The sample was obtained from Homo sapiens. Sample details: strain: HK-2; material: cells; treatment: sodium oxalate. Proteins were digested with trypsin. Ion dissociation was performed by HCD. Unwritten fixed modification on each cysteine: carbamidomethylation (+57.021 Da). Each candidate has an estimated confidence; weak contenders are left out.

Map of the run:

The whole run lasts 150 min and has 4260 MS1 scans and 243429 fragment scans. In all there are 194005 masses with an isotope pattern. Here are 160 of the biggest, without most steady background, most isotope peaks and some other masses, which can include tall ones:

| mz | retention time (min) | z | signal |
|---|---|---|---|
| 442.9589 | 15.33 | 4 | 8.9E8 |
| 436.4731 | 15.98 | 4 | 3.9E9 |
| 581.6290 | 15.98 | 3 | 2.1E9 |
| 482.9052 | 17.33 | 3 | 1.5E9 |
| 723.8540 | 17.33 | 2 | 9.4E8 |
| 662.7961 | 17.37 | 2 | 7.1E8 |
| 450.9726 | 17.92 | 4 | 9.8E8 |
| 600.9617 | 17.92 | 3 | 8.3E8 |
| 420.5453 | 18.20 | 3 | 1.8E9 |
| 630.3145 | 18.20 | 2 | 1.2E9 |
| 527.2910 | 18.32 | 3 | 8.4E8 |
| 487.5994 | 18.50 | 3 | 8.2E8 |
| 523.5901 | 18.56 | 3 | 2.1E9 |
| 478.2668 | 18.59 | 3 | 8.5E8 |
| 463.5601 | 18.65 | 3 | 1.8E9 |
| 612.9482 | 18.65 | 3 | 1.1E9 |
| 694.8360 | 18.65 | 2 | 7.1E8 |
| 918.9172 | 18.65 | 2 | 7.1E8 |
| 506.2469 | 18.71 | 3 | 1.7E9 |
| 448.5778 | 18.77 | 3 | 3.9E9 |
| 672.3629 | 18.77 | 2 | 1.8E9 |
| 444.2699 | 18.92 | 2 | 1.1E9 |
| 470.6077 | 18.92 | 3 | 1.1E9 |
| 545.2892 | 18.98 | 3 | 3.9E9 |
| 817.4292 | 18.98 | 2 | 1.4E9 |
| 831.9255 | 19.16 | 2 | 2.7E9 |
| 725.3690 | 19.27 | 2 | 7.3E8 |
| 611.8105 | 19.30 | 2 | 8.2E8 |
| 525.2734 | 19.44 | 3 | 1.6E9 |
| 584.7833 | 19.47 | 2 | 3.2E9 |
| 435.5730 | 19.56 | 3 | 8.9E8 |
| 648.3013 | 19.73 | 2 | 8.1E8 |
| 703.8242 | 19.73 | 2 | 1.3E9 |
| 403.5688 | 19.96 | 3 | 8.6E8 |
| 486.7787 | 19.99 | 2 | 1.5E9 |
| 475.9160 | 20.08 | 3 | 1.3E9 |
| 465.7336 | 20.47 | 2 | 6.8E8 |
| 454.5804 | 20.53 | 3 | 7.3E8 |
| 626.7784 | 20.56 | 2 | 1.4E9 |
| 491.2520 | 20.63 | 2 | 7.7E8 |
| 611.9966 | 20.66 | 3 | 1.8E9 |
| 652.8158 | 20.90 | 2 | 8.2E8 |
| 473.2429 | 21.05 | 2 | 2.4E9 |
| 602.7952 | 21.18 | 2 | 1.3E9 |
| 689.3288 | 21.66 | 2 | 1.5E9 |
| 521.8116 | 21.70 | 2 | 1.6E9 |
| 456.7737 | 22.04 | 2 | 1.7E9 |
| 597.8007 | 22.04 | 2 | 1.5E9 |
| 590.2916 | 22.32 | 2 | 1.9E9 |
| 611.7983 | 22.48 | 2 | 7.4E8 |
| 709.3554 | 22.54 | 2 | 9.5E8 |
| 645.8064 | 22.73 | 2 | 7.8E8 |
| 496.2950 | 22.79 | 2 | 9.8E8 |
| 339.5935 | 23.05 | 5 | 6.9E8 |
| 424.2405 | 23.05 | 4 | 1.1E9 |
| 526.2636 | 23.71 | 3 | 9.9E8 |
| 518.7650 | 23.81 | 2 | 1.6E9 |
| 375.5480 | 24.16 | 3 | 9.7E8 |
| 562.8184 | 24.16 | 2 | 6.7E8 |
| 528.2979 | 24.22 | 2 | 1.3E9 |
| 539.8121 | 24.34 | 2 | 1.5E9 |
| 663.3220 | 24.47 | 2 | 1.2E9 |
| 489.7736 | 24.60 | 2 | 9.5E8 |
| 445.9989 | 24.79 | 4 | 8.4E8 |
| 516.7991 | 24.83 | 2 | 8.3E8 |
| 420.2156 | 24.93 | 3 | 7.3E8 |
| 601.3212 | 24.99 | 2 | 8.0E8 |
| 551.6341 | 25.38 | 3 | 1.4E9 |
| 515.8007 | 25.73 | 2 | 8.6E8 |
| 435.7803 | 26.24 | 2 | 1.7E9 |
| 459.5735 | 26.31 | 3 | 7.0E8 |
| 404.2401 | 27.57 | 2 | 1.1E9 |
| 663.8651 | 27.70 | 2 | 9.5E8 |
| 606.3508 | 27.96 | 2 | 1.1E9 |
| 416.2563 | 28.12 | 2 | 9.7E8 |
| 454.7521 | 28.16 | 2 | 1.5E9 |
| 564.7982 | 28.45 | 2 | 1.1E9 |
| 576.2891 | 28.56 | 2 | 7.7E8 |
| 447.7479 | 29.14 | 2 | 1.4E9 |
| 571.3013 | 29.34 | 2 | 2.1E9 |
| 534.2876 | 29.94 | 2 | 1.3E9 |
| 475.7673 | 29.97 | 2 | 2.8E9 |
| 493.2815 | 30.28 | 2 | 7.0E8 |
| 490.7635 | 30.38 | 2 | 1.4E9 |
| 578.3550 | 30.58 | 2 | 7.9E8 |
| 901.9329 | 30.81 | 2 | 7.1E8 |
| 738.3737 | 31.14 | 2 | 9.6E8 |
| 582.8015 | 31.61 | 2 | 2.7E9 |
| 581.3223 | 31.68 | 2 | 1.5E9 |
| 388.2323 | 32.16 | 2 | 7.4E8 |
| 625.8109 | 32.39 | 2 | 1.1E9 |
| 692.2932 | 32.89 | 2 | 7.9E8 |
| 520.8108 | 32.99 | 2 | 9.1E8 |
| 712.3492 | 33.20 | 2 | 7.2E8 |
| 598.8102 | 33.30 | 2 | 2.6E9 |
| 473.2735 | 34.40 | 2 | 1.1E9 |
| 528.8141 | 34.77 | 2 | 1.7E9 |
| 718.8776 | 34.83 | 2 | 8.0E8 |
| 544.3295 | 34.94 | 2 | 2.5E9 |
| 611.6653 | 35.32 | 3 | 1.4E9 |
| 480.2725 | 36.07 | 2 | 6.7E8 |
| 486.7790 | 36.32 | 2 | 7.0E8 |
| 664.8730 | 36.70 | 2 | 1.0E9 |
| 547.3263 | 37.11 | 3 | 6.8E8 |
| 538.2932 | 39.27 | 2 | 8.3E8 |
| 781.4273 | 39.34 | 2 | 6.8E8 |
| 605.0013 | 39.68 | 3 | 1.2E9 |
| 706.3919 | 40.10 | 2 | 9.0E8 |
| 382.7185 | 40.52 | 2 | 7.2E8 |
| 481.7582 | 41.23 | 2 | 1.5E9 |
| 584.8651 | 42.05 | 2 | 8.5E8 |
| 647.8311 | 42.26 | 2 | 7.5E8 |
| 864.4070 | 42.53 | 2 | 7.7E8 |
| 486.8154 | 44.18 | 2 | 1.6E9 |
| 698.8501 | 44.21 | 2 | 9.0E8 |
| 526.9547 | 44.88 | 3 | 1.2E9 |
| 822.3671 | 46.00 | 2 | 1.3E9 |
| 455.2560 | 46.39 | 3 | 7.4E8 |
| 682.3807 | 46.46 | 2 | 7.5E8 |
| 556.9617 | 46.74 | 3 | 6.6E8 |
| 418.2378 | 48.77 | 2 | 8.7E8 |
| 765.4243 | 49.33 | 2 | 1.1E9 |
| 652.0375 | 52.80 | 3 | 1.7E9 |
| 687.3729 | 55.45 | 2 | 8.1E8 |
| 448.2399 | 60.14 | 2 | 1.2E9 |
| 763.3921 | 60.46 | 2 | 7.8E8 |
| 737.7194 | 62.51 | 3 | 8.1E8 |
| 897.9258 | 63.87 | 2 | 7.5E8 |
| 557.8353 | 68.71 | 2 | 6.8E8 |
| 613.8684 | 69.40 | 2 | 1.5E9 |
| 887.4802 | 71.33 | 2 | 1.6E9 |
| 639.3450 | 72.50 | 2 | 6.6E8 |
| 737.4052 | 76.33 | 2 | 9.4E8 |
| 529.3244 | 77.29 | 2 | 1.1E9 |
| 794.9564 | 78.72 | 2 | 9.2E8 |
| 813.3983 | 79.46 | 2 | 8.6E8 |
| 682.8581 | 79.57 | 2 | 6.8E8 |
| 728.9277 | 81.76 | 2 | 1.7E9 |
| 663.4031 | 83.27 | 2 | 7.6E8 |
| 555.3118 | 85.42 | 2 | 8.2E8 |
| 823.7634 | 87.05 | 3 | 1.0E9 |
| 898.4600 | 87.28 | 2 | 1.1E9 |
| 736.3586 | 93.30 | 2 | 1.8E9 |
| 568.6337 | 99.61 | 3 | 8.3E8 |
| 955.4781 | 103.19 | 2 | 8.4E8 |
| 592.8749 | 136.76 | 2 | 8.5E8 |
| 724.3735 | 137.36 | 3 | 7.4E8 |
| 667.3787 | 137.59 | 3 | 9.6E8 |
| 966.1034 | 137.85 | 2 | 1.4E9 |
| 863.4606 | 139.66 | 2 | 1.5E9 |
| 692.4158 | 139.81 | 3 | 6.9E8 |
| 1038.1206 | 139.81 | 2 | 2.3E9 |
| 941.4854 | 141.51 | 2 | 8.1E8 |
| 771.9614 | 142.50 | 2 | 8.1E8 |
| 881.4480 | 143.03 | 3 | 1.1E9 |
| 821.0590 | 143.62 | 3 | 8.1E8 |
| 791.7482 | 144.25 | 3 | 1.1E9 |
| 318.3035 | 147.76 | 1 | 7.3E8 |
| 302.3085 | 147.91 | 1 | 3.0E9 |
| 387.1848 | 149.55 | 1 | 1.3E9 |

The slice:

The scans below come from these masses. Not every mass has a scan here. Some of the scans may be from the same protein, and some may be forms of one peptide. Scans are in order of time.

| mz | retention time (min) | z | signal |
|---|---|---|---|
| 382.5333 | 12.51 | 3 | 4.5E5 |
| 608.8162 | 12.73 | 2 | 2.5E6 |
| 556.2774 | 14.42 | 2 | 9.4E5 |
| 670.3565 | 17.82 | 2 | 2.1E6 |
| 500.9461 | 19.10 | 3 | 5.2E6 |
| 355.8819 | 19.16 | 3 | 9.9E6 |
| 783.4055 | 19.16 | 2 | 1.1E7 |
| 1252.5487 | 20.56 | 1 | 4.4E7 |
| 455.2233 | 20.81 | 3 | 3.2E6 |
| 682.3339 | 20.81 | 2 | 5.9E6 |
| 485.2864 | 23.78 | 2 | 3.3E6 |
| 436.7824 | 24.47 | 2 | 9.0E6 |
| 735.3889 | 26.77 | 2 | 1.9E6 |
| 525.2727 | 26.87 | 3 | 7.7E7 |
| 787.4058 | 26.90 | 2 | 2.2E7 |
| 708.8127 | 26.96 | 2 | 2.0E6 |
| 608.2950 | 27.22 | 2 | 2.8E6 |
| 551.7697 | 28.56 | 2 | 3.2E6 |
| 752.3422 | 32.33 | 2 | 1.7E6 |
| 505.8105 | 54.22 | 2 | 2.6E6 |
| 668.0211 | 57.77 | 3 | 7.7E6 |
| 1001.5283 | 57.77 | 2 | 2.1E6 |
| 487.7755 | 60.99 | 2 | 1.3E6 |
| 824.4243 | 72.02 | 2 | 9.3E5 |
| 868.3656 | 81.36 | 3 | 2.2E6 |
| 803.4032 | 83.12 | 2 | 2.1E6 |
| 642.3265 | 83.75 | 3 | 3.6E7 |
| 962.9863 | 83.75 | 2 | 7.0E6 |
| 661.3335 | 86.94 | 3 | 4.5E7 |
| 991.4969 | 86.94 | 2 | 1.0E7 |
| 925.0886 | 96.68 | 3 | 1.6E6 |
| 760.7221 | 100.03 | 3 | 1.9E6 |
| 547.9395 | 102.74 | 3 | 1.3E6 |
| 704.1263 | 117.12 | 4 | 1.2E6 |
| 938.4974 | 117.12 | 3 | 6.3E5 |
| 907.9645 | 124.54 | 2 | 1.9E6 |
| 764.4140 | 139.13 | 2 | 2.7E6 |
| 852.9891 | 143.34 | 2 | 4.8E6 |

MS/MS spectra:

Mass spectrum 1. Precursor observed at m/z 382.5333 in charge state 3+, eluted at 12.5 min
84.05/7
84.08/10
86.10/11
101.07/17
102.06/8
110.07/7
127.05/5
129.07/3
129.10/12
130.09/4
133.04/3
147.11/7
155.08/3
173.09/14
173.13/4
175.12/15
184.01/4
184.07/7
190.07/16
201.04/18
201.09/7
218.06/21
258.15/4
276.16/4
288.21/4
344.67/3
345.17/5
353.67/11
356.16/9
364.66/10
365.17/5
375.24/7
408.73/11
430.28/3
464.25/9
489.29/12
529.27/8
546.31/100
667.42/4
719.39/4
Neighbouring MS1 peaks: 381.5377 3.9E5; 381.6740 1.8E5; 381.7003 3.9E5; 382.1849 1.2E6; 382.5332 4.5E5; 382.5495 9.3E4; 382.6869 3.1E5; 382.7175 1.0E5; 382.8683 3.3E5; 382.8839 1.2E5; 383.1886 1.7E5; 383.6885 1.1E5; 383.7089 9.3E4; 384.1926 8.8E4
Ions assigned:
y1	147.11
y2	276.16
y6	719.39
y7++	408.73
b2	201.09
y1-H2O	129.10
y1-NH3	130.09
y2-H2O	258.15
y8-H2O++	464.25
a2	173.09
Imm-E-H2O	84.05
Imm-K-NH3	84.08
Imm-E	102.06
Assignment: AEEPSKVEEK
Match confidence: good
Lower-ranked matches: none
From: Myristoylated alanine-rich C-kinase substrate (MARCKS, P29966)

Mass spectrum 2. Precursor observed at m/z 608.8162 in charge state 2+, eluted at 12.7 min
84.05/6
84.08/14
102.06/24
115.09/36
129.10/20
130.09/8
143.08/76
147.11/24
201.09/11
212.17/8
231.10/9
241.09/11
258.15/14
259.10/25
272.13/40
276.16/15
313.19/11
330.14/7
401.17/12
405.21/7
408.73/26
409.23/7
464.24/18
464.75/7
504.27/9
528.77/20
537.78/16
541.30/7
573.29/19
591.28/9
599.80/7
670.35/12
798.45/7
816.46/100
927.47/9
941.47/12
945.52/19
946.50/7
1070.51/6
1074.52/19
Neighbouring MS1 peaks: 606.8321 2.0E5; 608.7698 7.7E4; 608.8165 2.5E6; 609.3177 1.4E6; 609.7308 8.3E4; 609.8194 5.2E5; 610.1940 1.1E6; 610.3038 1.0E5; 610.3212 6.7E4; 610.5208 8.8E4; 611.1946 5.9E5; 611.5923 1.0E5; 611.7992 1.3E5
Against scan 1, this peptide measures about 71.04 Da heavier. The peaks in common include scan 1's y1, y2 and y7++. Moved by the same mass: that scan's b2 to 272.13 (b3 here).
Ions assigned:
y1	147.11
y2	276.16
y3	405.21
y4	504.27
y7	816.46
y7++	408.73
y8	945.52
y9++	537.78
y10++	573.29
b2	143.08
b3	272.13
b4	401.17
b9	941.47
b10	1070.51
y1-H2O	129.10
y1-NH3	130.09
y2-H2O	258.15
y7-H2O	798.45
y8-H2O++	464.24
y9-H2O++	528.77
a2	115.09
precursor-H2O++	599.80
internal-AE	201.09
internal-EE-CO	231.10
internal-EE-H2O	241.09
internal-EE	259.10
internal-PSK	313.19
internal-PSKVEE	670.35
Imm-E-H2O	84.05
Imm-K-NH3	84.08
Imm-E	102.06
Assignment: AAEEPSKVEEK
Match confidence: firm
Lower-ranked matches: none
From: Myristoylated alanine-rich C-kinase substrate (MARCKS, P29966)

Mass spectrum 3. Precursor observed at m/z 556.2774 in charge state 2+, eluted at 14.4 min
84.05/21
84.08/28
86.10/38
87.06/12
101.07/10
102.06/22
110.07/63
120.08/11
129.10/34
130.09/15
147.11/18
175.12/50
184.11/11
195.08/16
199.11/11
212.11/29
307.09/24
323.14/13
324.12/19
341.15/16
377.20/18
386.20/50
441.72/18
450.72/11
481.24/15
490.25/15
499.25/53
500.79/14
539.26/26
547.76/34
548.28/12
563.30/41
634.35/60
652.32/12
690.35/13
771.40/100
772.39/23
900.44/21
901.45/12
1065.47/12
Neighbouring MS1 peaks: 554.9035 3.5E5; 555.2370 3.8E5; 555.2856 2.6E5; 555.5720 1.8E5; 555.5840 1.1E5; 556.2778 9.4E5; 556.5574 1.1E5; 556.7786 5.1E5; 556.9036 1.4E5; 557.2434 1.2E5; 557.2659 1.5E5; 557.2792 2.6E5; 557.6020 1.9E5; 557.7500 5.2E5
Ions assigned:
y1	175.12
y3	377.20
y5	563.30
y6	634.35
y7	771.40
y7++	386.20
y8	900.44
y8++	450.72
y9++	499.25
b2	212.11
b3	341.15
y8-H2O++	441.72
y9-H2O++	490.25
b2-NH3	195.08
b3-H2O	323.14
b3-NH3	324.12
a1	87.06
a2	184.11
precursor-NH3++	547.76
Imm-E-H2O	84.05
Imm-E	102.06
Imm-H	110.07
Assignment: NPEHASVAMR
Match confidence: firm
Lower-ranked matches: none
From: RNA-binding protein 3 (RBM3, P98179)

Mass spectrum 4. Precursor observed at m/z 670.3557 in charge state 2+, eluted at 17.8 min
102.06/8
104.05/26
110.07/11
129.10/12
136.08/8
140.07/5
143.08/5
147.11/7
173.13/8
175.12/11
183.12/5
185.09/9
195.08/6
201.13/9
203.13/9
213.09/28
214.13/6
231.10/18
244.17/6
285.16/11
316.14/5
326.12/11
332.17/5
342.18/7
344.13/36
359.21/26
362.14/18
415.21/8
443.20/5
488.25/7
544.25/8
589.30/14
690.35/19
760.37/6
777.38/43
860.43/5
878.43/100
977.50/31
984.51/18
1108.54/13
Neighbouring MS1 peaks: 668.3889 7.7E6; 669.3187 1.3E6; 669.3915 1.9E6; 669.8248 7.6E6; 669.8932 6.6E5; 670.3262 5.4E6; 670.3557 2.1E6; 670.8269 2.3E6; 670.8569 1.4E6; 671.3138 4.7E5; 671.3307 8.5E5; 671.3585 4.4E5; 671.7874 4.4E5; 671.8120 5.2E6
Ions assigned:
y1	147.11
y10	984.51
b2	143.08
b4	285.16
y1-H2O	129.10
y12-H2O	1108.54
Imm-E	102.06
Assignment: AAAAAPEAGASPVEK
Match confidence: tentative
Lower-ranked matches: none
From: Myristoylated alanine-rich C-kinase substrate (MARCKS, P29966), if the peptide is right

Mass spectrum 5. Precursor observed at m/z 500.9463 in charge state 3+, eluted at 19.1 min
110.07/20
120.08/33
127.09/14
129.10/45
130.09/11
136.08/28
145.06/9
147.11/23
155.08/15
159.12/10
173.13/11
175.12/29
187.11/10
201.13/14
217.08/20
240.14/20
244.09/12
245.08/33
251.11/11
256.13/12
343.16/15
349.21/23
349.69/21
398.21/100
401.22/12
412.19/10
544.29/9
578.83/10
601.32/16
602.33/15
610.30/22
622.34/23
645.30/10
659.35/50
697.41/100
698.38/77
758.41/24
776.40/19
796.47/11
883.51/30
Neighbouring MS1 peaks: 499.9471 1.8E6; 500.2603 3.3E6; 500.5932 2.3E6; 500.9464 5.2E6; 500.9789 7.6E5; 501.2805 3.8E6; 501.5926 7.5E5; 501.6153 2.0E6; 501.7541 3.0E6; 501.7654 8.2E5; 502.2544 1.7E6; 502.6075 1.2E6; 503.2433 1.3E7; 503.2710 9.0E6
Ions assigned:
y1	175.12
y3	401.22
y6	697.41
y6++	349.21
y7	796.47
y8	883.51
y11++	578.83
y12++	622.34
b2	145.06
b3-H2O	240.14
Assignment: GSISSSVSVPAKPER
Match confidence: firm
Lower-ranked matches: none
From: Zinc finger CCCH domain-containing protein 14 (ZC3H14, Q6PJT7)

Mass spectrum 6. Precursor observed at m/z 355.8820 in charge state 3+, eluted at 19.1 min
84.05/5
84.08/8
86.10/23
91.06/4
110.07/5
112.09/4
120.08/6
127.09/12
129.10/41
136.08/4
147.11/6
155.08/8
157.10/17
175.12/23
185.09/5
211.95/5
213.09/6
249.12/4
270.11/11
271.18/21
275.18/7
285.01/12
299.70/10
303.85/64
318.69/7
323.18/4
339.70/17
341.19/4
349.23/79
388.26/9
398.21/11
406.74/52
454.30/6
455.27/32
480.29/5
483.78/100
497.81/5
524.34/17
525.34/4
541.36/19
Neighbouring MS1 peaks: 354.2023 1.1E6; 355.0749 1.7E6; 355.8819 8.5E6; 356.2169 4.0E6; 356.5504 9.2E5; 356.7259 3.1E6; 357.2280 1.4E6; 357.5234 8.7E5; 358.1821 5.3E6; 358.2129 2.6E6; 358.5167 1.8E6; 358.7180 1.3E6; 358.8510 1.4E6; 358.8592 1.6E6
Ions assigned:
y1	175.12
y4	541.36
y4++	271.18
y6++	349.23
y7++	406.74
y8++	455.27
y8+++	303.85
y9++	483.78
b2	157.10
y4-NH3	524.34
a2	129.10
internal-GP-CO	127.09
internal-GP	155.08
internal-PD-CO	185.09
internal-PD	213.09
internal-GPD	270.11
Imm-L/I	86.10
Imm-R-NH3	112.09
Assignment: VGPDGVPLRR
Match confidence: firm
Lower-ranked matches: none
From: Glutathione peroxidase 1 (GPX1, P07203)

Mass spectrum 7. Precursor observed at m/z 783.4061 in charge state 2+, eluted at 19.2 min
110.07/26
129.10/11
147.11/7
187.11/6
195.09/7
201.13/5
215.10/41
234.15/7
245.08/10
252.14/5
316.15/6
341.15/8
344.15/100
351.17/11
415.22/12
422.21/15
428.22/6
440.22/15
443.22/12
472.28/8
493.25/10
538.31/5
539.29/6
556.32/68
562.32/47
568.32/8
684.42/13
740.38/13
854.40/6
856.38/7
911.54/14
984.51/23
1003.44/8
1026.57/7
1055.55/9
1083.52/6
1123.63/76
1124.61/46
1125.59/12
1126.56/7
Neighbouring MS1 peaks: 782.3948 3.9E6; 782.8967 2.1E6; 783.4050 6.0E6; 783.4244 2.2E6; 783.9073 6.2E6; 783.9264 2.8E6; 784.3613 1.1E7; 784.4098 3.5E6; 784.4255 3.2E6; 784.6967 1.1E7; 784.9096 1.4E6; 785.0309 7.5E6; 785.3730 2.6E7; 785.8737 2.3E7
Ions assigned:
y1	147.11
y4	472.28
y10	984.51
y11	1055.55
b5	440.22
y1-H2O	129.10
b4-H2O	351.17
b5-H2O	422.21
b6-H2O	493.25
Assignment: EPAAAAAPEAGASPVEK
Match confidence: good
Lower-ranked matches: none
From: Myristoylated alanine-rich C-kinase substrate (MARCKS, P29966)

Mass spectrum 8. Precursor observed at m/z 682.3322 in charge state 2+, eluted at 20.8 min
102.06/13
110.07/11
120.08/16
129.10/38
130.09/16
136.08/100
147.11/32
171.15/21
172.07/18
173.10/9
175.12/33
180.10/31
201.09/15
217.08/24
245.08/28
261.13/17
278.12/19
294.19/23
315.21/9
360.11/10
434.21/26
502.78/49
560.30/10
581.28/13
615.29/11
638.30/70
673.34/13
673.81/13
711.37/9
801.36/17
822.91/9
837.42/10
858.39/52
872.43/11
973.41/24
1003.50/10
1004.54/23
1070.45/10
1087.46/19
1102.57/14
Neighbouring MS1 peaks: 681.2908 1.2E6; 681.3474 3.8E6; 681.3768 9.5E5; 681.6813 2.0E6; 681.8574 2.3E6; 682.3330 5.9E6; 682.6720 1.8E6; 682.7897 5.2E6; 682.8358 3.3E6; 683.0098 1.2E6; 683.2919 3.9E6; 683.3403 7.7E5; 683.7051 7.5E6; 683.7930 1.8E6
Ions assigned:
y1	147.11
y2	294.19
y8	1004.54
y8++	502.78
y9++	560.30
b2	245.08
b3	360.11
b9	1070.45
y1-H2O	129.10
y1-NH3	130.09
y9-NH3	1102.57
a2	217.08
precursor-NH3++	673.81
Imm-E	102.06
Imm-F	120.08
Assignment: DEDPENKIEFK
Match confidence: good
Lower-ranked matches: none
From: Protein Red (IK, Q13123)

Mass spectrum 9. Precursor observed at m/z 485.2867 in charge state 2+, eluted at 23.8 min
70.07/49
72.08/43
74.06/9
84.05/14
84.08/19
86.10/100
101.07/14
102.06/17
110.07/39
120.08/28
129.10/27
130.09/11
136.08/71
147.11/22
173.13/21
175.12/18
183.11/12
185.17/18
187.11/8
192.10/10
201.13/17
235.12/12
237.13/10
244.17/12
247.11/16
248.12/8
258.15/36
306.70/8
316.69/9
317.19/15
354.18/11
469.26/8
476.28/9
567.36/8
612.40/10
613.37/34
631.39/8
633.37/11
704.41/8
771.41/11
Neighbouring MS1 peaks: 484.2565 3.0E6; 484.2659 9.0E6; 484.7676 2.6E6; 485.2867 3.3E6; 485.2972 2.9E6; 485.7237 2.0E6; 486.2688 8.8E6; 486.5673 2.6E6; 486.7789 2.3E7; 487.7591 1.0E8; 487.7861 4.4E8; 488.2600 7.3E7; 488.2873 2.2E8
Ions assigned: no ion series assigned
Assignment: unidentified

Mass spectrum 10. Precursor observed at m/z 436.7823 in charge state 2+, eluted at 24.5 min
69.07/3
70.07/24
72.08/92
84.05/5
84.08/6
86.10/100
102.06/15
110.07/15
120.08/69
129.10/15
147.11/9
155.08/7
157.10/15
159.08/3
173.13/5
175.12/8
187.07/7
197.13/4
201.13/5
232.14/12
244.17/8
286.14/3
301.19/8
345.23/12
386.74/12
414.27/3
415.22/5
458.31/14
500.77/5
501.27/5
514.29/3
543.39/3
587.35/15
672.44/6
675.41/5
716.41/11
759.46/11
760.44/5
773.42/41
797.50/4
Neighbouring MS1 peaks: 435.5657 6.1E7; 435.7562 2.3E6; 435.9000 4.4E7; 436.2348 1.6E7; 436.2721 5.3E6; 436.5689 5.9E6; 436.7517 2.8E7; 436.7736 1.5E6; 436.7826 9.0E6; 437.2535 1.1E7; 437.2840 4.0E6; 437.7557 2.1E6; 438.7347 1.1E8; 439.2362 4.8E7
Ions assigned:
y1	147.11
y5	543.39
y6	672.44
y7	759.46
b2	201.13
y1-H2O	129.10
a2	173.13
Imm-V	72.08
Imm-E-H2O	84.05
Imm-K-NH3	84.08
Imm-L/I	86.10
Imm-E	102.06
Assignment: ISEVVVVK
Match confidence: tentative
Lower-ranked matches: none
From: RNA-binding protein 3 (RBM3, P98179) (or a close relative), if the peptide is right

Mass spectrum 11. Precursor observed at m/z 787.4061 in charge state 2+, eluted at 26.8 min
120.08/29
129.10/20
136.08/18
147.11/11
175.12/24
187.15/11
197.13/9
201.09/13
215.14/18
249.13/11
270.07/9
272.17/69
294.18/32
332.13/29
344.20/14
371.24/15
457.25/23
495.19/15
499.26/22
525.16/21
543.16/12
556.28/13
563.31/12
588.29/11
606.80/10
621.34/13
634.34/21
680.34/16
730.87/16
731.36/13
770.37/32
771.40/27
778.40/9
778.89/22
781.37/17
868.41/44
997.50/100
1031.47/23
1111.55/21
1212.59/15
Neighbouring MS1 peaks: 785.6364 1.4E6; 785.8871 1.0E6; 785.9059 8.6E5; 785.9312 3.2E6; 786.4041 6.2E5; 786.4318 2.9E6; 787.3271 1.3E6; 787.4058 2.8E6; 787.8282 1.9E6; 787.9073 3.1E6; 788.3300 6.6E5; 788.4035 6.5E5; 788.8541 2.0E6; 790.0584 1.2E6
Compared with scan 3, the neutral mass is about 462.26 Da heavier. Recurring here: that scan's y1, y5, y6, y7 and y9++.
Ions assigned:
y1	175.12
y5	563.31
y6	634.34
y7	771.40
y9	997.50
y9++	499.26
y10	1111.55
y10++	556.28
y11	1212.59
y11++	606.80
y12++	680.34
b2	215.14
b2-H2O	197.13
b3-H2O	344.20
a2	187.15
precursor-H2O++	778.40
precursor-NH3++	778.89
internal-TF	249.13
Imm-F	120.08
Assignment: ITFTNPEHASVAMR
Match confidence: firm
Lower-ranked matches: none
From: RNA-binding protein 3 (RBM3, P98179)

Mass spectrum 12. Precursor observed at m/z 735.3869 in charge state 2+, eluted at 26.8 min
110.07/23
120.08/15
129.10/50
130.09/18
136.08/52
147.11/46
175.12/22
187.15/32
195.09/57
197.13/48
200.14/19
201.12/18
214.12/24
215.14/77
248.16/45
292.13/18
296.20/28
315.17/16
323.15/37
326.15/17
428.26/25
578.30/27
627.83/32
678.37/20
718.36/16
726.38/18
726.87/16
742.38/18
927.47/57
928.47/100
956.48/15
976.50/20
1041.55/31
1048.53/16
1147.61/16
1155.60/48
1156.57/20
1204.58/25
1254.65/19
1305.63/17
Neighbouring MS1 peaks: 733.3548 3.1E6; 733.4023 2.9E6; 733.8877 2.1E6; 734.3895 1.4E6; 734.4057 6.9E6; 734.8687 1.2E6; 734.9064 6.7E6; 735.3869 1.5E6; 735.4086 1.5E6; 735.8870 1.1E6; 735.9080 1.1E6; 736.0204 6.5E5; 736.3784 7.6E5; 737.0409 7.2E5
Ions assigned:
y1	147.11
y11	1147.61
b2	195.09
b3	323.15
y1-H2O	129.10
y1-NH3	130.09
b13-H2O	1305.63
precursor-H2O++	726.38
precursor-NH3++	726.87
Imm-H	110.07
Assignment: GHQVATDALVAMEK
Match confidence: fair
Lower-ranked matches: none
From: RNA-splicing ligase RtcB homolog (RTCB, Q9Y3I0), if the peptide is right

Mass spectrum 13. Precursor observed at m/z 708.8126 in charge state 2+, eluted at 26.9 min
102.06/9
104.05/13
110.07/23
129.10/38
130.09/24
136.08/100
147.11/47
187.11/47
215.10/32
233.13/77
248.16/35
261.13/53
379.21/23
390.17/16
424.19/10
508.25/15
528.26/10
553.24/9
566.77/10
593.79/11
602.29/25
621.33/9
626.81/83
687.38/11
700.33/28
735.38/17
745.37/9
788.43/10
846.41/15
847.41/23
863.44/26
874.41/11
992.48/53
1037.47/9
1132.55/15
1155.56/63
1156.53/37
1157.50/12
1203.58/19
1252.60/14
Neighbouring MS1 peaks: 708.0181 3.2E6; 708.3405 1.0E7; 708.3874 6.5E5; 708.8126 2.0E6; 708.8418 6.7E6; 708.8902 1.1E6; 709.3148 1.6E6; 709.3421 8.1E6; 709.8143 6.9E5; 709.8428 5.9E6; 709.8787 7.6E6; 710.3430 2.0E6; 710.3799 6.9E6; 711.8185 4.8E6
Ions assigned:
y1	147.11
y9++	528.26
y1-H2O	129.10
y1-NH3	130.09
y9-H2O	1037.47
Imm-E	102.06
Imm-M	104.05
Imm-H	110.07
Assignment: DDMHDVEDELAK
Match confidence: tentative
Lower-ranked matches: none
From: Gamma-adducin (ADD3, Q9UEY8), if the peptide is right

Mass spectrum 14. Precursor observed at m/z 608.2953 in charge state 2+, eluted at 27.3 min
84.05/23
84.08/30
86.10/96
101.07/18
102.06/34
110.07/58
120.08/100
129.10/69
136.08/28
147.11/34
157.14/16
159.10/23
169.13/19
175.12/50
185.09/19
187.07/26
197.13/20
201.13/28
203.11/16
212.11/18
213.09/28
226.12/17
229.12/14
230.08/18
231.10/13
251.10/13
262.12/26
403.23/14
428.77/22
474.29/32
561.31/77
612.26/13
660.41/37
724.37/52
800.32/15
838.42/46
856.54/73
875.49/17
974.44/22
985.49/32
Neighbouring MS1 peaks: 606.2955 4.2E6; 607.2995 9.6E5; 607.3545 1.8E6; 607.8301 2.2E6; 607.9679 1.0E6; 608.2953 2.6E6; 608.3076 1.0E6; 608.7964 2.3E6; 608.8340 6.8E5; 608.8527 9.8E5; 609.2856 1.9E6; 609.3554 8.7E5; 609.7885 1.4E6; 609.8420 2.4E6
Ions assigned:
y1	175.12
y3	403.23
y5	561.31
y6	724.37
y7	838.42
y8	985.49
b2	231.10
b2-H2O	213.09
a1	102.06
a2	203.11
internal-ID-CO	201.13
internal-ID	229.12
internal-YS	251.10
internal-FN	262.12
Imm-E-H2O	84.05
Imm-L/I	86.10
Imm-F	120.08
Imm-Y	136.08
Assignment: ETFNYSAIDR
Match confidence: firm
Lower-ranked matches: none
From: Phosphatidylinositol 4-kinase type 2-alpha (PI4K2A, Q9BTU6)

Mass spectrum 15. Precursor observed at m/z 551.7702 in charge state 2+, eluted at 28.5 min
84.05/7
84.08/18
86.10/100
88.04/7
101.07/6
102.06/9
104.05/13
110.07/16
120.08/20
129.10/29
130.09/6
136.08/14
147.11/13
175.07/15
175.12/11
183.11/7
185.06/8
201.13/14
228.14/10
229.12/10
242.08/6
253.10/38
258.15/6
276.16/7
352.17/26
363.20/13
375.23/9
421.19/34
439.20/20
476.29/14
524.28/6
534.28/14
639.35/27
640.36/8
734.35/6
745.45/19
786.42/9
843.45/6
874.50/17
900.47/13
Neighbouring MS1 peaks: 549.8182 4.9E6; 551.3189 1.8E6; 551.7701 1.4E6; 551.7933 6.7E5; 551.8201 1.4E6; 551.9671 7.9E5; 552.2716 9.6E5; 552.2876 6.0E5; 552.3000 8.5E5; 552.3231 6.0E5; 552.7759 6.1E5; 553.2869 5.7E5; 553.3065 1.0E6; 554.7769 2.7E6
Ions assigned:
y1	175.12
y3	363.20
y4	476.29
y5	639.35
y6	786.42
y7	843.45
y8	900.47
b2-H2O	185.06
b3-H2O	242.08
a1	88.04
a2	175.07
Imm-L/I	86.10
Imm-F	120.08
Imm-Y	136.08
Assignment: DSGGFYITSR
Match confidence: firm
Lower-ranked matches: none
From: Proto-oncogene tyrosine-protein kinase Src (SRC, P12931)

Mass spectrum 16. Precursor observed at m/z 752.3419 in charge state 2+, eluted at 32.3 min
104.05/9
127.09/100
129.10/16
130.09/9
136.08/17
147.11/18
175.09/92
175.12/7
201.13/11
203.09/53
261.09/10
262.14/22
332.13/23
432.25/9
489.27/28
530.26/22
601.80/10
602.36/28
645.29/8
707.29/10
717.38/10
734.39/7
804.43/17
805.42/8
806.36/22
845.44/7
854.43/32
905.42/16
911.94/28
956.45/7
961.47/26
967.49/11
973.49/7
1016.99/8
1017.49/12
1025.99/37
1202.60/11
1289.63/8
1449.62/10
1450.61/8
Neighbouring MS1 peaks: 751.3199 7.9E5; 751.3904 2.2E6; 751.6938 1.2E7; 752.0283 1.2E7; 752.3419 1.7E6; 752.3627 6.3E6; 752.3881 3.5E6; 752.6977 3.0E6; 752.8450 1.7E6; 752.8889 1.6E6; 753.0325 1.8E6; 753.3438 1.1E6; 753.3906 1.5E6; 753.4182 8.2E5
Ions assigned:
y1	175.12
y4	530.26
y5	645.29
y8-NH3	956.45
Assignment: CPSWNTIDPEER
Match confidence: fair
Lower-ranked matches: none
From: Calpain-2 catalytic subunit (CAPN2, P17655), if the peptide is right

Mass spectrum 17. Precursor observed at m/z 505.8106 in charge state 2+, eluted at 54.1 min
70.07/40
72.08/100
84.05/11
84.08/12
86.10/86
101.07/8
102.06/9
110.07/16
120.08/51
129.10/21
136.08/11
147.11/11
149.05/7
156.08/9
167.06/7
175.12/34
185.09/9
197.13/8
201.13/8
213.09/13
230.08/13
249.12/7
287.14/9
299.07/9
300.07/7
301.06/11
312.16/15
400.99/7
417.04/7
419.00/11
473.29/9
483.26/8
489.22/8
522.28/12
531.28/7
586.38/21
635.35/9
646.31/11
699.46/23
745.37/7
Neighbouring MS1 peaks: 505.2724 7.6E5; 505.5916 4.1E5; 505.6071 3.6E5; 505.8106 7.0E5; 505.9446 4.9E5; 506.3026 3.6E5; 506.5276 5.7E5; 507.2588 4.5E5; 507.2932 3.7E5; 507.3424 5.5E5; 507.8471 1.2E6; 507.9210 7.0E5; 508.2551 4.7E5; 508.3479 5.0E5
Ions assigned:
y1	175.12
y4	473.29
y5	586.38
y6	699.46
b2	213.09
b3	312.16
a2	185.09
internal-PV	197.13
Imm-P	70.07
Imm-V	72.08
Imm-Q-NH3	84.05
Imm-L/I	86.10
Imm-Q	101.07
Assignment: DPVLLQGIR
Match confidence: good
Lower-ranked matches: none
From: Lysine-specific demethylase 3B (KDM3B, Q7LBC6)

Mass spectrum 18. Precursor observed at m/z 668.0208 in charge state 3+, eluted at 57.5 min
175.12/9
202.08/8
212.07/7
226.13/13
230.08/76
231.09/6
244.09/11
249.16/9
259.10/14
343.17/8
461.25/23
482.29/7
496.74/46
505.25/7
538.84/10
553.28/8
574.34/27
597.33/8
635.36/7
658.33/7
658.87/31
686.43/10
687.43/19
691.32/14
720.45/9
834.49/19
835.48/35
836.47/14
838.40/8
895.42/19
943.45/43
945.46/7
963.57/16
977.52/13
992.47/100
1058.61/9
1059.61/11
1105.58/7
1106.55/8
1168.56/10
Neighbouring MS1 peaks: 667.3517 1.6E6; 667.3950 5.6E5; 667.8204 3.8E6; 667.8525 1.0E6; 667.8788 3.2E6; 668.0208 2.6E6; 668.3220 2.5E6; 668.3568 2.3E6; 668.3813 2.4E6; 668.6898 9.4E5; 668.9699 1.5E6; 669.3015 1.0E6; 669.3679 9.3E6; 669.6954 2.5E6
Ions assigned:
y1	175.12
y5	461.25
y6	574.34
y7	687.43
y8	834.49
y10	1059.61
b8	943.45
b10	1168.56
Assignment: RPTEICADPQFIIGGATR
Match confidence: good
Lower-ranked matches: none
From: Calpain-2 catalytic subunit (CAPN2, P17655)

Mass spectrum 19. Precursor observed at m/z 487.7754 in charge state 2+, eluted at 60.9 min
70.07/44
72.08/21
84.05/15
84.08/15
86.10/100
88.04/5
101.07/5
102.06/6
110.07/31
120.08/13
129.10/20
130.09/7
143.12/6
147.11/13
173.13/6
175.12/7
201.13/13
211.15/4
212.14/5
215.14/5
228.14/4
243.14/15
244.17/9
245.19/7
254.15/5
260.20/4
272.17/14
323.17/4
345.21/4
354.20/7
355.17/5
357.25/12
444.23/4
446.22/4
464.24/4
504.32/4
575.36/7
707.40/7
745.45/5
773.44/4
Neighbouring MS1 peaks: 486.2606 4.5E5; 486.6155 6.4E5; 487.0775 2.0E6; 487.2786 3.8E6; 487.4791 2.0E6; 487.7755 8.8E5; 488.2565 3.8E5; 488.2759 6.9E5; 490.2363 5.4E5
Ions assigned:
y1	147.11
y2	260.20
y3	357.25
y4	504.32
y5	575.36
y7	745.45
y1-H2O	129.10
y1-NH3	130.09
a1	88.04
internal-PL	211.15
Imm-P	70.07
Imm-K-NH3	84.08
Imm-L/I	86.10
Imm-F	120.08
Assignment: DNGLAFPLK
Match confidence: good
Lower-ranked matches: none
From: Phosphatidylinositol 4-kinase type 2-alpha (PI4K2A, Q9BTU6)

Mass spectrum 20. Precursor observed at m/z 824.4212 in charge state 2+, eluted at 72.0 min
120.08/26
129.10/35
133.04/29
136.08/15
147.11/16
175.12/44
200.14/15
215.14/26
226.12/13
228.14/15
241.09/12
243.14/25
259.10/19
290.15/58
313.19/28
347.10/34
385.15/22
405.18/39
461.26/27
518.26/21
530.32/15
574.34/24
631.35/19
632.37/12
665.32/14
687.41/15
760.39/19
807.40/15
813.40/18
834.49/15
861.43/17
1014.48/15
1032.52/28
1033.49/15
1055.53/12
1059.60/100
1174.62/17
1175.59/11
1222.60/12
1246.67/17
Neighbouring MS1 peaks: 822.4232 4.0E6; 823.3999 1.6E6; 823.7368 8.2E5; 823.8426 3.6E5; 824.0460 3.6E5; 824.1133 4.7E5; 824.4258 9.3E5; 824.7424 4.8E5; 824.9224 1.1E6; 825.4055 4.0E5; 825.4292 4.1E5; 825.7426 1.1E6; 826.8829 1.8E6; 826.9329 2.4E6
Compared with scan 18, this peptide measures about 354.21 Da lighter. Recurring here: that scan's y1, y5, y6, y7, y8 and y10.
Ions assigned:
y1	175.12
y5	461.26
y6	574.34
y7	687.41
y8	834.49
y10	1059.60
y11	1174.62
b2	243.14
b3-H2O	385.15
a2	215.14
internal-IGG	228.14
internal-CAD	347.10
Imm-F	120.08
Imm-C(cam)	133.04
Assignment: EICADPQFIIGGATR
Match confidence: firm
Lower-ranked matches: none
From: Calpain-2 catalytic subunit (CAPN2, P17655)

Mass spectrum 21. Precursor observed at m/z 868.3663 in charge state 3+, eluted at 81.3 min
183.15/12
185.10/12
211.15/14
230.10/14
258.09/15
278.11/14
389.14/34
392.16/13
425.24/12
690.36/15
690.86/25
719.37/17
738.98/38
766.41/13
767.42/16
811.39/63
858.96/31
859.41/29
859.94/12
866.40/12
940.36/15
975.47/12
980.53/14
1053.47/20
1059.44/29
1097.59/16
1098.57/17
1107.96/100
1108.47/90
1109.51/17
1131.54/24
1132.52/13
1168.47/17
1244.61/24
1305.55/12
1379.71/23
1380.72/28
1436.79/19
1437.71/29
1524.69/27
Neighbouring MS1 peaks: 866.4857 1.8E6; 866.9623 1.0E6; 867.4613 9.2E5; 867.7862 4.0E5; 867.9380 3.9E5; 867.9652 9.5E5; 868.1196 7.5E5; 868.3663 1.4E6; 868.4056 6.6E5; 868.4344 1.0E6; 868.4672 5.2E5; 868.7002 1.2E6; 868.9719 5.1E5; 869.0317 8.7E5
Ions assigned:
y6	940.36
y8	1168.47
y9	1305.55
y16++	1059.44
y17++	1107.96
y17+++	738.98
b3	389.14
Assignment: MPCPPECPESLHDLMCQCWR
Match confidence: good
Lower-ranked matches: none
From: Proto-oncogene tyrosine-protein kinase Src (SRC, P12931)

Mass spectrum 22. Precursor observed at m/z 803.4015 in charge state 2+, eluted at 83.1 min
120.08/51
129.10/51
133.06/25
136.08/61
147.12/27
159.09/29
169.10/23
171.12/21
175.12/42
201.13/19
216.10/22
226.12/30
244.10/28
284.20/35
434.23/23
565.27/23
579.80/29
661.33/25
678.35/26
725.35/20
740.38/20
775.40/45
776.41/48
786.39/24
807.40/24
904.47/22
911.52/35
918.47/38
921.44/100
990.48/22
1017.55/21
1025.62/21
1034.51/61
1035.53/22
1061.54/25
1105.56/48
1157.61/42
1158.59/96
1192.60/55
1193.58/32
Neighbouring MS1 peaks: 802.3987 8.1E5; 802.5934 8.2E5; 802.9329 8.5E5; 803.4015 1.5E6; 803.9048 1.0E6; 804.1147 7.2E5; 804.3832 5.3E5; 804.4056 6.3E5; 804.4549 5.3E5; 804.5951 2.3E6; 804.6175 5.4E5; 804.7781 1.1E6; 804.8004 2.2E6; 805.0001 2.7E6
Ions assigned:
y1	175.12
y3	434.23
y4	565.27
y5	678.35
y6	807.40
y7	921.44
y8	1034.51
y9	1105.56
y10	1192.60
b2	171.12
y5-NH3	661.33
Assignment: IGDQSAINELMQMR
Match confidence: firm
Lower-ranked matches: none
From: Signal recognition particle subunit SRP68 (SRP68, Q9UHB9)

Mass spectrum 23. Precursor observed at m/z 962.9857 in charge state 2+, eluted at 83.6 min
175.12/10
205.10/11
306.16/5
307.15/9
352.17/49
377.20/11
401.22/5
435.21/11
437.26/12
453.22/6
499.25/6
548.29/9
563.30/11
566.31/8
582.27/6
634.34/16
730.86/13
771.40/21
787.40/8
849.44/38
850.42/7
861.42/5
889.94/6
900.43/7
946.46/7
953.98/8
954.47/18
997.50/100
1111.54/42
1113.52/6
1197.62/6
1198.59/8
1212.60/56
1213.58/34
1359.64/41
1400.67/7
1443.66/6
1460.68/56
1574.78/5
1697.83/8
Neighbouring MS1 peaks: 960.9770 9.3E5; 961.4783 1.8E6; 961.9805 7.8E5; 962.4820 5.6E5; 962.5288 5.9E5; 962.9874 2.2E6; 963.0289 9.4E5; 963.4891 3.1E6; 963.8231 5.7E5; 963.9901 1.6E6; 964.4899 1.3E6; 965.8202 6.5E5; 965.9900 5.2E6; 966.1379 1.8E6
Against scan 11, this peptide measures about 351.16 Da heavier. Recurring here: scan 11's y1, y5, y6, y7, y9, y9++, y10 and y11. Shifted by that mass: scan 11's b2 to 566.31 (b5 here).
Ions assigned:
y1	175.12
y2	306.16
y3	377.20
y5	563.30
y6	634.34
y7	771.40
y8	900.43
y9	997.50
y9++	499.25
y10	1111.54
y11	1212.60
y12	1359.64
y13	1460.68
y13++	730.86
y14++	787.40
b2	205.10
b3	352.17
b5	566.31
y13-NH3	1443.66
b5-H2O	548.29
precursor-H2O++	953.98
precursor-NH3++	954.47
Assignment: FGFITFTNPEHASVAMR
Match confidence: firm
Lower-ranked matches: none
From: RNA-binding protein 3 (RBM3, P98179)

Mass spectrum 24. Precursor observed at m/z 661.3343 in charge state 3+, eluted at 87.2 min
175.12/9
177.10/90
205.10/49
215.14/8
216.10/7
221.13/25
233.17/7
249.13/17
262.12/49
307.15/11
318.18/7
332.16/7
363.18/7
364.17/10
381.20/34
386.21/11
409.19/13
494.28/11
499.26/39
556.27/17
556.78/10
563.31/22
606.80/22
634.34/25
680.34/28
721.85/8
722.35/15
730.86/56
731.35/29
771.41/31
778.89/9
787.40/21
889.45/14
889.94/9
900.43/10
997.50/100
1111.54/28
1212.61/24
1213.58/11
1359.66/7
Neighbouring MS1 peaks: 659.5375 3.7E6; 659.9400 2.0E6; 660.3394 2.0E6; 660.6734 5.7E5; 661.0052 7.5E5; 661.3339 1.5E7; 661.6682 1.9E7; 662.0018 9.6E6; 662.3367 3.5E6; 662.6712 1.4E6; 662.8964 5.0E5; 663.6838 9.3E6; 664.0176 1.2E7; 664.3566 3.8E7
Compared with scan 23, this peptide measures about 57.02 Da heavier. The peaks in common include scan 23's y7, y9, y9++, y10, y11, y12, y13++ and y14++. Moved by the same mass: that scan's b2 to 262.12 (b3 here), b3 to 409.19 (b4 here).
Ions assigned:
y1	175.12
y5	563.31
y6	634.34
y7	771.41
y7++	386.21
y9	997.50
y9++	499.26
y10	1111.54
y10++	556.27
y11	1212.61
y11++	606.80
y12	1359.66
y12++	680.34
y13++	730.86
y14++	787.40
y16++	889.45
b2	205.10
b3	262.12
b4	409.19
y13-H2O++	721.85
y13-NH3++	722.35
y14-NH3++	778.89
a2	177.10
a4	381.20
internal-IT	215.14
internal-TN	216.10
internal-TF-CO	221.13
internal-TF	249.13
internal-GFI	318.18
Assignment: GFGFITFTNPEHASVAMR
Match confidence: firm
Lower-ranked matches: none
From: RNA-binding protein 3 (RBM3, P98179)

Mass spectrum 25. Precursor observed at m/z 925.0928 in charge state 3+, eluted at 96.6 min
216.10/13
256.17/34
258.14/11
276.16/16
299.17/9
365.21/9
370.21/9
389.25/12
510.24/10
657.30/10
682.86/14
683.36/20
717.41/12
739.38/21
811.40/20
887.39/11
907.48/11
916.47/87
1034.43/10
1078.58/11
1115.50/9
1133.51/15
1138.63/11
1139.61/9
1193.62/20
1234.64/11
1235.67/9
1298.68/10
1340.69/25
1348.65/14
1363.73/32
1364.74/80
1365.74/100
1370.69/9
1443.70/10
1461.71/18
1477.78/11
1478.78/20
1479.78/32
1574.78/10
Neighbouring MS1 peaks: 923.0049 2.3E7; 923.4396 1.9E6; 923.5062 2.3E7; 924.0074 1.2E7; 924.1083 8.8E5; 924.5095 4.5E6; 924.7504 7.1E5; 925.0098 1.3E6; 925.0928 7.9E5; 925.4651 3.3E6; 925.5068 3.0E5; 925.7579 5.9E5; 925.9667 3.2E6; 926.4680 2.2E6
Ions assigned:
y9	1115.50
Assignment: QKDGQELSN(+0.98)DLDAQDPPEDMKQDR
Match confidence: speculative
Lower-ranked matches: QKDGQELSNDLDAQDPPEDMKQ(+0.98)DR [speculative]; Q(+0.98)KDGQELSNDLDAQDPPEDMKQDR [speculative]; QKDGQELSNDLDAQ(+0.98)DPPEDMKQDR [speculative]
The fragments leave the site open.
From: Shiftless antiviral inhibitor of ribosomal frameshifting protein (SHFL, Q9NUL5), if the peptide is right

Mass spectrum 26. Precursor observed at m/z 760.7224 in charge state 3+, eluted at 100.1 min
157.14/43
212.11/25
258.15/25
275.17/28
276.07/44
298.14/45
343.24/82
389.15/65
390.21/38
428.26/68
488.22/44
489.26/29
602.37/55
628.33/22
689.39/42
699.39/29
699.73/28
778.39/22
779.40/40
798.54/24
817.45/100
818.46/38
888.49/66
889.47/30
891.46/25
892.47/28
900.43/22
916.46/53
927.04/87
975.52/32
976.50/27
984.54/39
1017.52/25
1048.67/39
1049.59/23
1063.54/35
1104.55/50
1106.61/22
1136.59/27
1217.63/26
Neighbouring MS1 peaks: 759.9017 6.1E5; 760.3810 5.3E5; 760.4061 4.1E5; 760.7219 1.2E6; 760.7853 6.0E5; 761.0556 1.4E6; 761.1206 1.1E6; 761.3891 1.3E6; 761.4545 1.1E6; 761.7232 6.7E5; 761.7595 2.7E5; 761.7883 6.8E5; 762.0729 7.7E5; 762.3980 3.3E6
Ions assigned:
y2	275.17
y6	689.39
y8	817.45
y9	888.49
y10	1017.52
y11	1104.55
b2	276.07
b3	389.15
b4	488.22
b8	900.43
y2-NH3	258.15
Assignment: DCLVLNQGYLSEAGASLVDQK
Match confidence: firm
Lower-ranked matches: none
From: Phosphatidylinositol 4-kinase type 2-alpha (PI4K2A, Q9BTU6)

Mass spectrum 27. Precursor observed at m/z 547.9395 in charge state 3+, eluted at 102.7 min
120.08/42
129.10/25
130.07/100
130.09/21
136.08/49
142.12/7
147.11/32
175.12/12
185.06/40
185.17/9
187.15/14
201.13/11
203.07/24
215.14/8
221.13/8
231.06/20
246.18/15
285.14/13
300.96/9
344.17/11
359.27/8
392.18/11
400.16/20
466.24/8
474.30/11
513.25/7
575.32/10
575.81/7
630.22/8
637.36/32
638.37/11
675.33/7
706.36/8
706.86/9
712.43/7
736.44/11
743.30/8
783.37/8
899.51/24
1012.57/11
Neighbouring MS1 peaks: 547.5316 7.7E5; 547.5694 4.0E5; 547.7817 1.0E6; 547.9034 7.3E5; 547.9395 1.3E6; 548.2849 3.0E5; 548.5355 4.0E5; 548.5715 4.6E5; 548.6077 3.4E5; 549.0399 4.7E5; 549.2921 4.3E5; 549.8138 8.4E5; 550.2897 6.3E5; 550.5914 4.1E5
Ions assigned:
y1	147.11
y2	246.18
y3	359.27
y4	474.30
y5	637.36
y6	736.44
y7	899.51
y8	1012.57
y9++	575.32
y11++	706.36
b2	231.06
b5	630.22
b6	743.30
y1-H2O	129.10
y1-NH3	130.09
a2	203.07
internal-YDL	392.18
internal-DFH	400.16
internal-DFHI	513.25
Imm-F	120.08
Imm-Y	136.08
y11++ isotope	706.86
Assignment: DDDFHIYVYDLVK
Match confidence: firm
Lower-ranked matches: none
From: Spindlin-1 (SPIN1, Q9Y657) (or a close relative)

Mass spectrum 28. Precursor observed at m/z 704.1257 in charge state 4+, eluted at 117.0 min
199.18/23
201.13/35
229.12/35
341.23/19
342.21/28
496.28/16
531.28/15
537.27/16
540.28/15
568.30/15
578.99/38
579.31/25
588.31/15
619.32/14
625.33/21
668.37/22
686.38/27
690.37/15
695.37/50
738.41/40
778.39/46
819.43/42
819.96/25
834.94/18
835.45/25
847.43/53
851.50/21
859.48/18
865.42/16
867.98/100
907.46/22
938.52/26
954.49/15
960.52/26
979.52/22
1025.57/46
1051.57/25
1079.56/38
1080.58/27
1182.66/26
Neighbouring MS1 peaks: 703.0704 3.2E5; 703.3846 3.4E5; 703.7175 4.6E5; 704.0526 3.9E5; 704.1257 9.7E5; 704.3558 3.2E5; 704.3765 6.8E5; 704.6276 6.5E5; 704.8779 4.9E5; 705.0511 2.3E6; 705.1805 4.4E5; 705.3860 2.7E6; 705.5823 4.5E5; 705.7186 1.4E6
Ions assigned:
y8	859.48
y15++	819.43
y16++	867.98
y16+++	578.99
b3	341.23
b6	695.37
b8	907.46
b10	1079.56
b10++	540.28
b10-H2O++	531.28
Assignment: AIRPPCPDTAPPSSALHWLADLATQK
Match confidence: tentative
Lower-ranked matches: none
From: Lysine-specific demethylase 3B (KDM3B, Q7LBC6), if the peptide is right

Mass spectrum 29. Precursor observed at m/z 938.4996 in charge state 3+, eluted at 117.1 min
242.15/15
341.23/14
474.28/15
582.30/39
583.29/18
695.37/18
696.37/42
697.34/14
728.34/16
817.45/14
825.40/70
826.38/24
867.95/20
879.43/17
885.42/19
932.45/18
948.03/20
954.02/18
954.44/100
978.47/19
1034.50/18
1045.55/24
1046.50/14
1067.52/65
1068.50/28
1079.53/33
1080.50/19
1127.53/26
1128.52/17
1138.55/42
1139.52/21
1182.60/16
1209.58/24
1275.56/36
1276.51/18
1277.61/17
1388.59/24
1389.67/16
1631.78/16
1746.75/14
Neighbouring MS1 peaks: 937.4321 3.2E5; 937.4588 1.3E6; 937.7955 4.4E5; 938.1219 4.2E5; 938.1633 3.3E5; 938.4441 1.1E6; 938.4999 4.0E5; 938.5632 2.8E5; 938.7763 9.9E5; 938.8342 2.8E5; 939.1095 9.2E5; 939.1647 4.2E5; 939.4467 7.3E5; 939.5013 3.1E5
Ions assigned:
y16++	867.95
b3	341.23
b6	695.37
b10	1079.53
Assignment: AIRPPCPDTAPPSSALHWLADLATQK
Match confidence: tentative
Lower-ranked matches: none
From: Lysine-specific demethylase 3B (KDM3B, Q7LBC6), if the peptide is right

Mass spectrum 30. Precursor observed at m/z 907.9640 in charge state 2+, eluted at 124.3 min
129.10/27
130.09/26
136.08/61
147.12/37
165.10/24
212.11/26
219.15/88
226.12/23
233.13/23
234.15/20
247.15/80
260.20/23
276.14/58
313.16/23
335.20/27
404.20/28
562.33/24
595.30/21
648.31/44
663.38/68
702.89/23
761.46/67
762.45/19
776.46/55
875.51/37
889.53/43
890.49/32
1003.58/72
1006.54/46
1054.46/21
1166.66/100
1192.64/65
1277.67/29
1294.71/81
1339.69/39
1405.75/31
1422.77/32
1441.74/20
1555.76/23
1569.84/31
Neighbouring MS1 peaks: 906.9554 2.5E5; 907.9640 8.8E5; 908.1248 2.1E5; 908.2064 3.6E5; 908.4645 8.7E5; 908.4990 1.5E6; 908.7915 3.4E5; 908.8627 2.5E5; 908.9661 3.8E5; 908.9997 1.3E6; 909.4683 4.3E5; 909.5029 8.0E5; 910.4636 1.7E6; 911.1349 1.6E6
Ions assigned:
y1	147.12
y2	260.20
y6	761.46
y7	875.51
y8	1006.54
y9	1192.64
y10	1339.69
b8	1054.46
b12	1555.76
y1-H2O	129.10
y1-NH3	130.09
y11-H2O	1422.77
a2	233.13
internal-PNT	313.16
Imm-Y	136.08
Assignment: YPNTFWMNPQYLIK
Match confidence: good
Lower-ranked matches: none
From: Calpain-2 catalytic subunit (CAPN2, P17655)

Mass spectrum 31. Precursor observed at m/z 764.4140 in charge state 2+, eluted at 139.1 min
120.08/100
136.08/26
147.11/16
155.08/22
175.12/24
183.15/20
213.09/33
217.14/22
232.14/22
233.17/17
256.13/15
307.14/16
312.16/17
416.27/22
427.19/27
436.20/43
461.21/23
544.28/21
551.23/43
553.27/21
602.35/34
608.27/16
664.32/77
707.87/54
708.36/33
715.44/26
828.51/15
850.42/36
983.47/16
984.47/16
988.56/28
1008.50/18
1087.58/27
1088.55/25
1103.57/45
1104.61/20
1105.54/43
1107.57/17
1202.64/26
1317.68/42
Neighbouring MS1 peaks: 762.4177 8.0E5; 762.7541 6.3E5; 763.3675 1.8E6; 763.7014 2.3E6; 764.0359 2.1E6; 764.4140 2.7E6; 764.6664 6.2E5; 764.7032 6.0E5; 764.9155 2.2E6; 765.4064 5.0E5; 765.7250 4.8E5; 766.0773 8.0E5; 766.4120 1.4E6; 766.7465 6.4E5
Ions assigned:
y1	175.12
y2	232.14
y4	416.27
y5	602.35
y6	715.44
y7	828.51
y8	988.56
y9	1103.57
y10	1202.64
y11	1317.68
y12++	707.87
a2	183.15
internal-PDV	312.16
internal-PDVD	427.19
Assignment: IPDVDCLLWAIGR
Match confidence: firm
Lower-ranked matches: none
From: Glutathione reductase, mitochondrial (GSR, P00390)

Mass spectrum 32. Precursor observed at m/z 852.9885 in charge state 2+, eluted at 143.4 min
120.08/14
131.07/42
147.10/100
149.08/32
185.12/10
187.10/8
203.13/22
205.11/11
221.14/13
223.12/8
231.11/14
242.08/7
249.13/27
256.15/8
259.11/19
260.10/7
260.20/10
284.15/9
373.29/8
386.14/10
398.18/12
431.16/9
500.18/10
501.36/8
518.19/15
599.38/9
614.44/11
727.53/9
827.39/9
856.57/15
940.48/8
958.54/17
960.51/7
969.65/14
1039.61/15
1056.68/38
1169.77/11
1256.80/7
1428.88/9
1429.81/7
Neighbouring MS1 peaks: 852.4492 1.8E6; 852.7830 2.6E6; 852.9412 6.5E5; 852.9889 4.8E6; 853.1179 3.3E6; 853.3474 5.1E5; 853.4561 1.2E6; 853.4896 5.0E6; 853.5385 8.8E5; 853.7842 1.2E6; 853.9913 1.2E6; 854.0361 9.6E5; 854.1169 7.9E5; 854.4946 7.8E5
Ions assigned:
y2	260.20
y3	373.29
y7	856.57
y8	969.65
y9	1056.68
y10	1169.77
y11	1256.80
b2-H2O	259.11
b4-H2O	431.16
b5-H2O	518.19
a2	249.13
Imm-F	120.08
Assignment: EFGDSLSLEILQIIK
Match confidence: firm
Lower-ranked matches: none
From: Signal recognition particle subunit SRP68 (SRP68, Q9UHB9)

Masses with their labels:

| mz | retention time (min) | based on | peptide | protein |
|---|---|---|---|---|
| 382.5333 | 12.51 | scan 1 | AEEPSKVEEK | MARCKS |
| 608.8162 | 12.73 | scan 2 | AAEEPSKVEEK | MARCKS |
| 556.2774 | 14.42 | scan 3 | NPEHASVAMR | RBM3 |
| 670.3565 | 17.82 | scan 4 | AAAAAPEAGASPVEK (only a guess) | MARCKS, if the peptide is right |
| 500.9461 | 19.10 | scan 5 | GSISSSVSVPAKPER | ZC3H14 |
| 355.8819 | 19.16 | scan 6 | VGPDGVPLRR | GPX1 |
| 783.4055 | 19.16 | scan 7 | EPAAAAAPEAGASPVEK | MARCKS |
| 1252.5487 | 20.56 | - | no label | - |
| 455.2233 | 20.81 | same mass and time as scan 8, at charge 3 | DEDPENKIEFK | IK |
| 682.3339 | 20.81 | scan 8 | DEDPENKIEFK | IK |
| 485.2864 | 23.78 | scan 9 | no label | - |
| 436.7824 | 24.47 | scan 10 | ISEVVVVK (uncertain) | RBM3 (or a close relative), if the peptide is right |
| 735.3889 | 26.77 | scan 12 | GHQVATDALVAMEK (uncertain) | RTCB, if the peptide is right |
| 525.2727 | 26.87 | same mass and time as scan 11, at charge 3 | ITFTNPEHASVAMR | RBM3 |
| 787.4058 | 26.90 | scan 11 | ITFTNPEHASVAMR | RBM3 |
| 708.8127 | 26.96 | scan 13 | DDMHDVEDELAK (uncertain) | ADD3, if the peptide is right |
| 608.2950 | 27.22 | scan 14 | ETFNYSAIDR | PI4K2A |
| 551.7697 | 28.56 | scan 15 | DSGGFYITSR | SRC |
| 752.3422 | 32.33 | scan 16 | CPSWNTIDPEER (uncertain) | CAPN2, if the peptide is right |
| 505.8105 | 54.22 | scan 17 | DPVLLQGIR | KDM3B |
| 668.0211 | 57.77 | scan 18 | RPTEICADPQFIIGGATR | CAPN2 |
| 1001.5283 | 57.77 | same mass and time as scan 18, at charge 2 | RPTEICADPQFIIGGATR | CAPN2 |
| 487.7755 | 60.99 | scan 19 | DNGLAFPLK | PI4K2A |
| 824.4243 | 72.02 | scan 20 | EICADPQFIIGGATR | CAPN2 |
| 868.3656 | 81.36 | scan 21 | MPCPPECPESLHDLMCQCWR | SRC |
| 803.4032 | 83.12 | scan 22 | IGDQSAINELMQMR | SRP68 |
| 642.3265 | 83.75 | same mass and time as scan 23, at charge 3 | FGFITFTNPEHASVAMR | RBM3 |
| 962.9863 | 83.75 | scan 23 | FGFITFTNPEHASVAMR | RBM3 |
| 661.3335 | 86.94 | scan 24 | GFGFITFTNPEHASVAMR | RBM3 |
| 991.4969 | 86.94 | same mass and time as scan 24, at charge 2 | GFGFITFTNPEHASVAMR | RBM3 |
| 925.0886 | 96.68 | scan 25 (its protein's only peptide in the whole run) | QKDGQELSN(+0.98)DLDAQDPPEDMKQDR (only a guess) | SHFL, if the peptide is right (rests on one peptide) |
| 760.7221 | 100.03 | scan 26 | DCLVLNQGYLSEAGASLVDQK | PI4K2A |
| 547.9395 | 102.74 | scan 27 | DDDFHIYVYDLVK | SPIN1 (or a close relative) |
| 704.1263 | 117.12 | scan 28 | AIRPPCPDTAPPSSALHWLADLATQK (uncertain) | KDM3B, if the peptide is right |
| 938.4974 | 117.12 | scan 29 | AIRPPCPDTAPPSSALHWLADLATQK (uncertain) | KDM3B, if the peptide is right |
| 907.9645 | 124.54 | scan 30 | YPNTFWMNPQYLIK | CAPN2 |
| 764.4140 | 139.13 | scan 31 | IPDVDCLLWAIGR | GSR |
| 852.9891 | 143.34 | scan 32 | EFGDSLSLEILQIIK | SRP68 |

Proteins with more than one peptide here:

- Scans 1, 2 and 7: 3 peptides of Myristoylated alanine-rich C-kinase substrate (MARCKS, P29966). These scans cover residues 89-105 and 257-267 of its 332 residues. Scan 4 may belong here too.
- Scans 3, 11, 23 and 24: 4 peptides of RNA-binding protein 3 (RBM3, P98179). These scans cover residues 48-65 of its 157 residues. Scan 10 may belong here too.
- Scans 14, 19 and 26: 3 peptides of Phosphatidylinositol 4-kinase type 2-alpha (PI4K2A, Q9BTU6). These scans cover residues 182-202, 219-228 and 346-354 of its 479 residues.
- Scans 15 and 21: 2 peptides of Proto-oncogene tyrosine-protein kinase Src (SRC, P12931). These scans cover residues 211-220 and 484-503 of its 536 residues.
- Scans 18, 20 and 30: 3 peptides of Calpain-2 catalytic subunit (CAPN2, P17655). These scans cover residues 77-94 and 377-390 of its 700 residues. Scan 16 may belong here too.
- Scans 22 and 32: 2 peptides of Signal recognition particle subunit SRP68 (SRP68, Q9UHB9). These scans cover residues 53-67 and 251-264 of its 627 residues.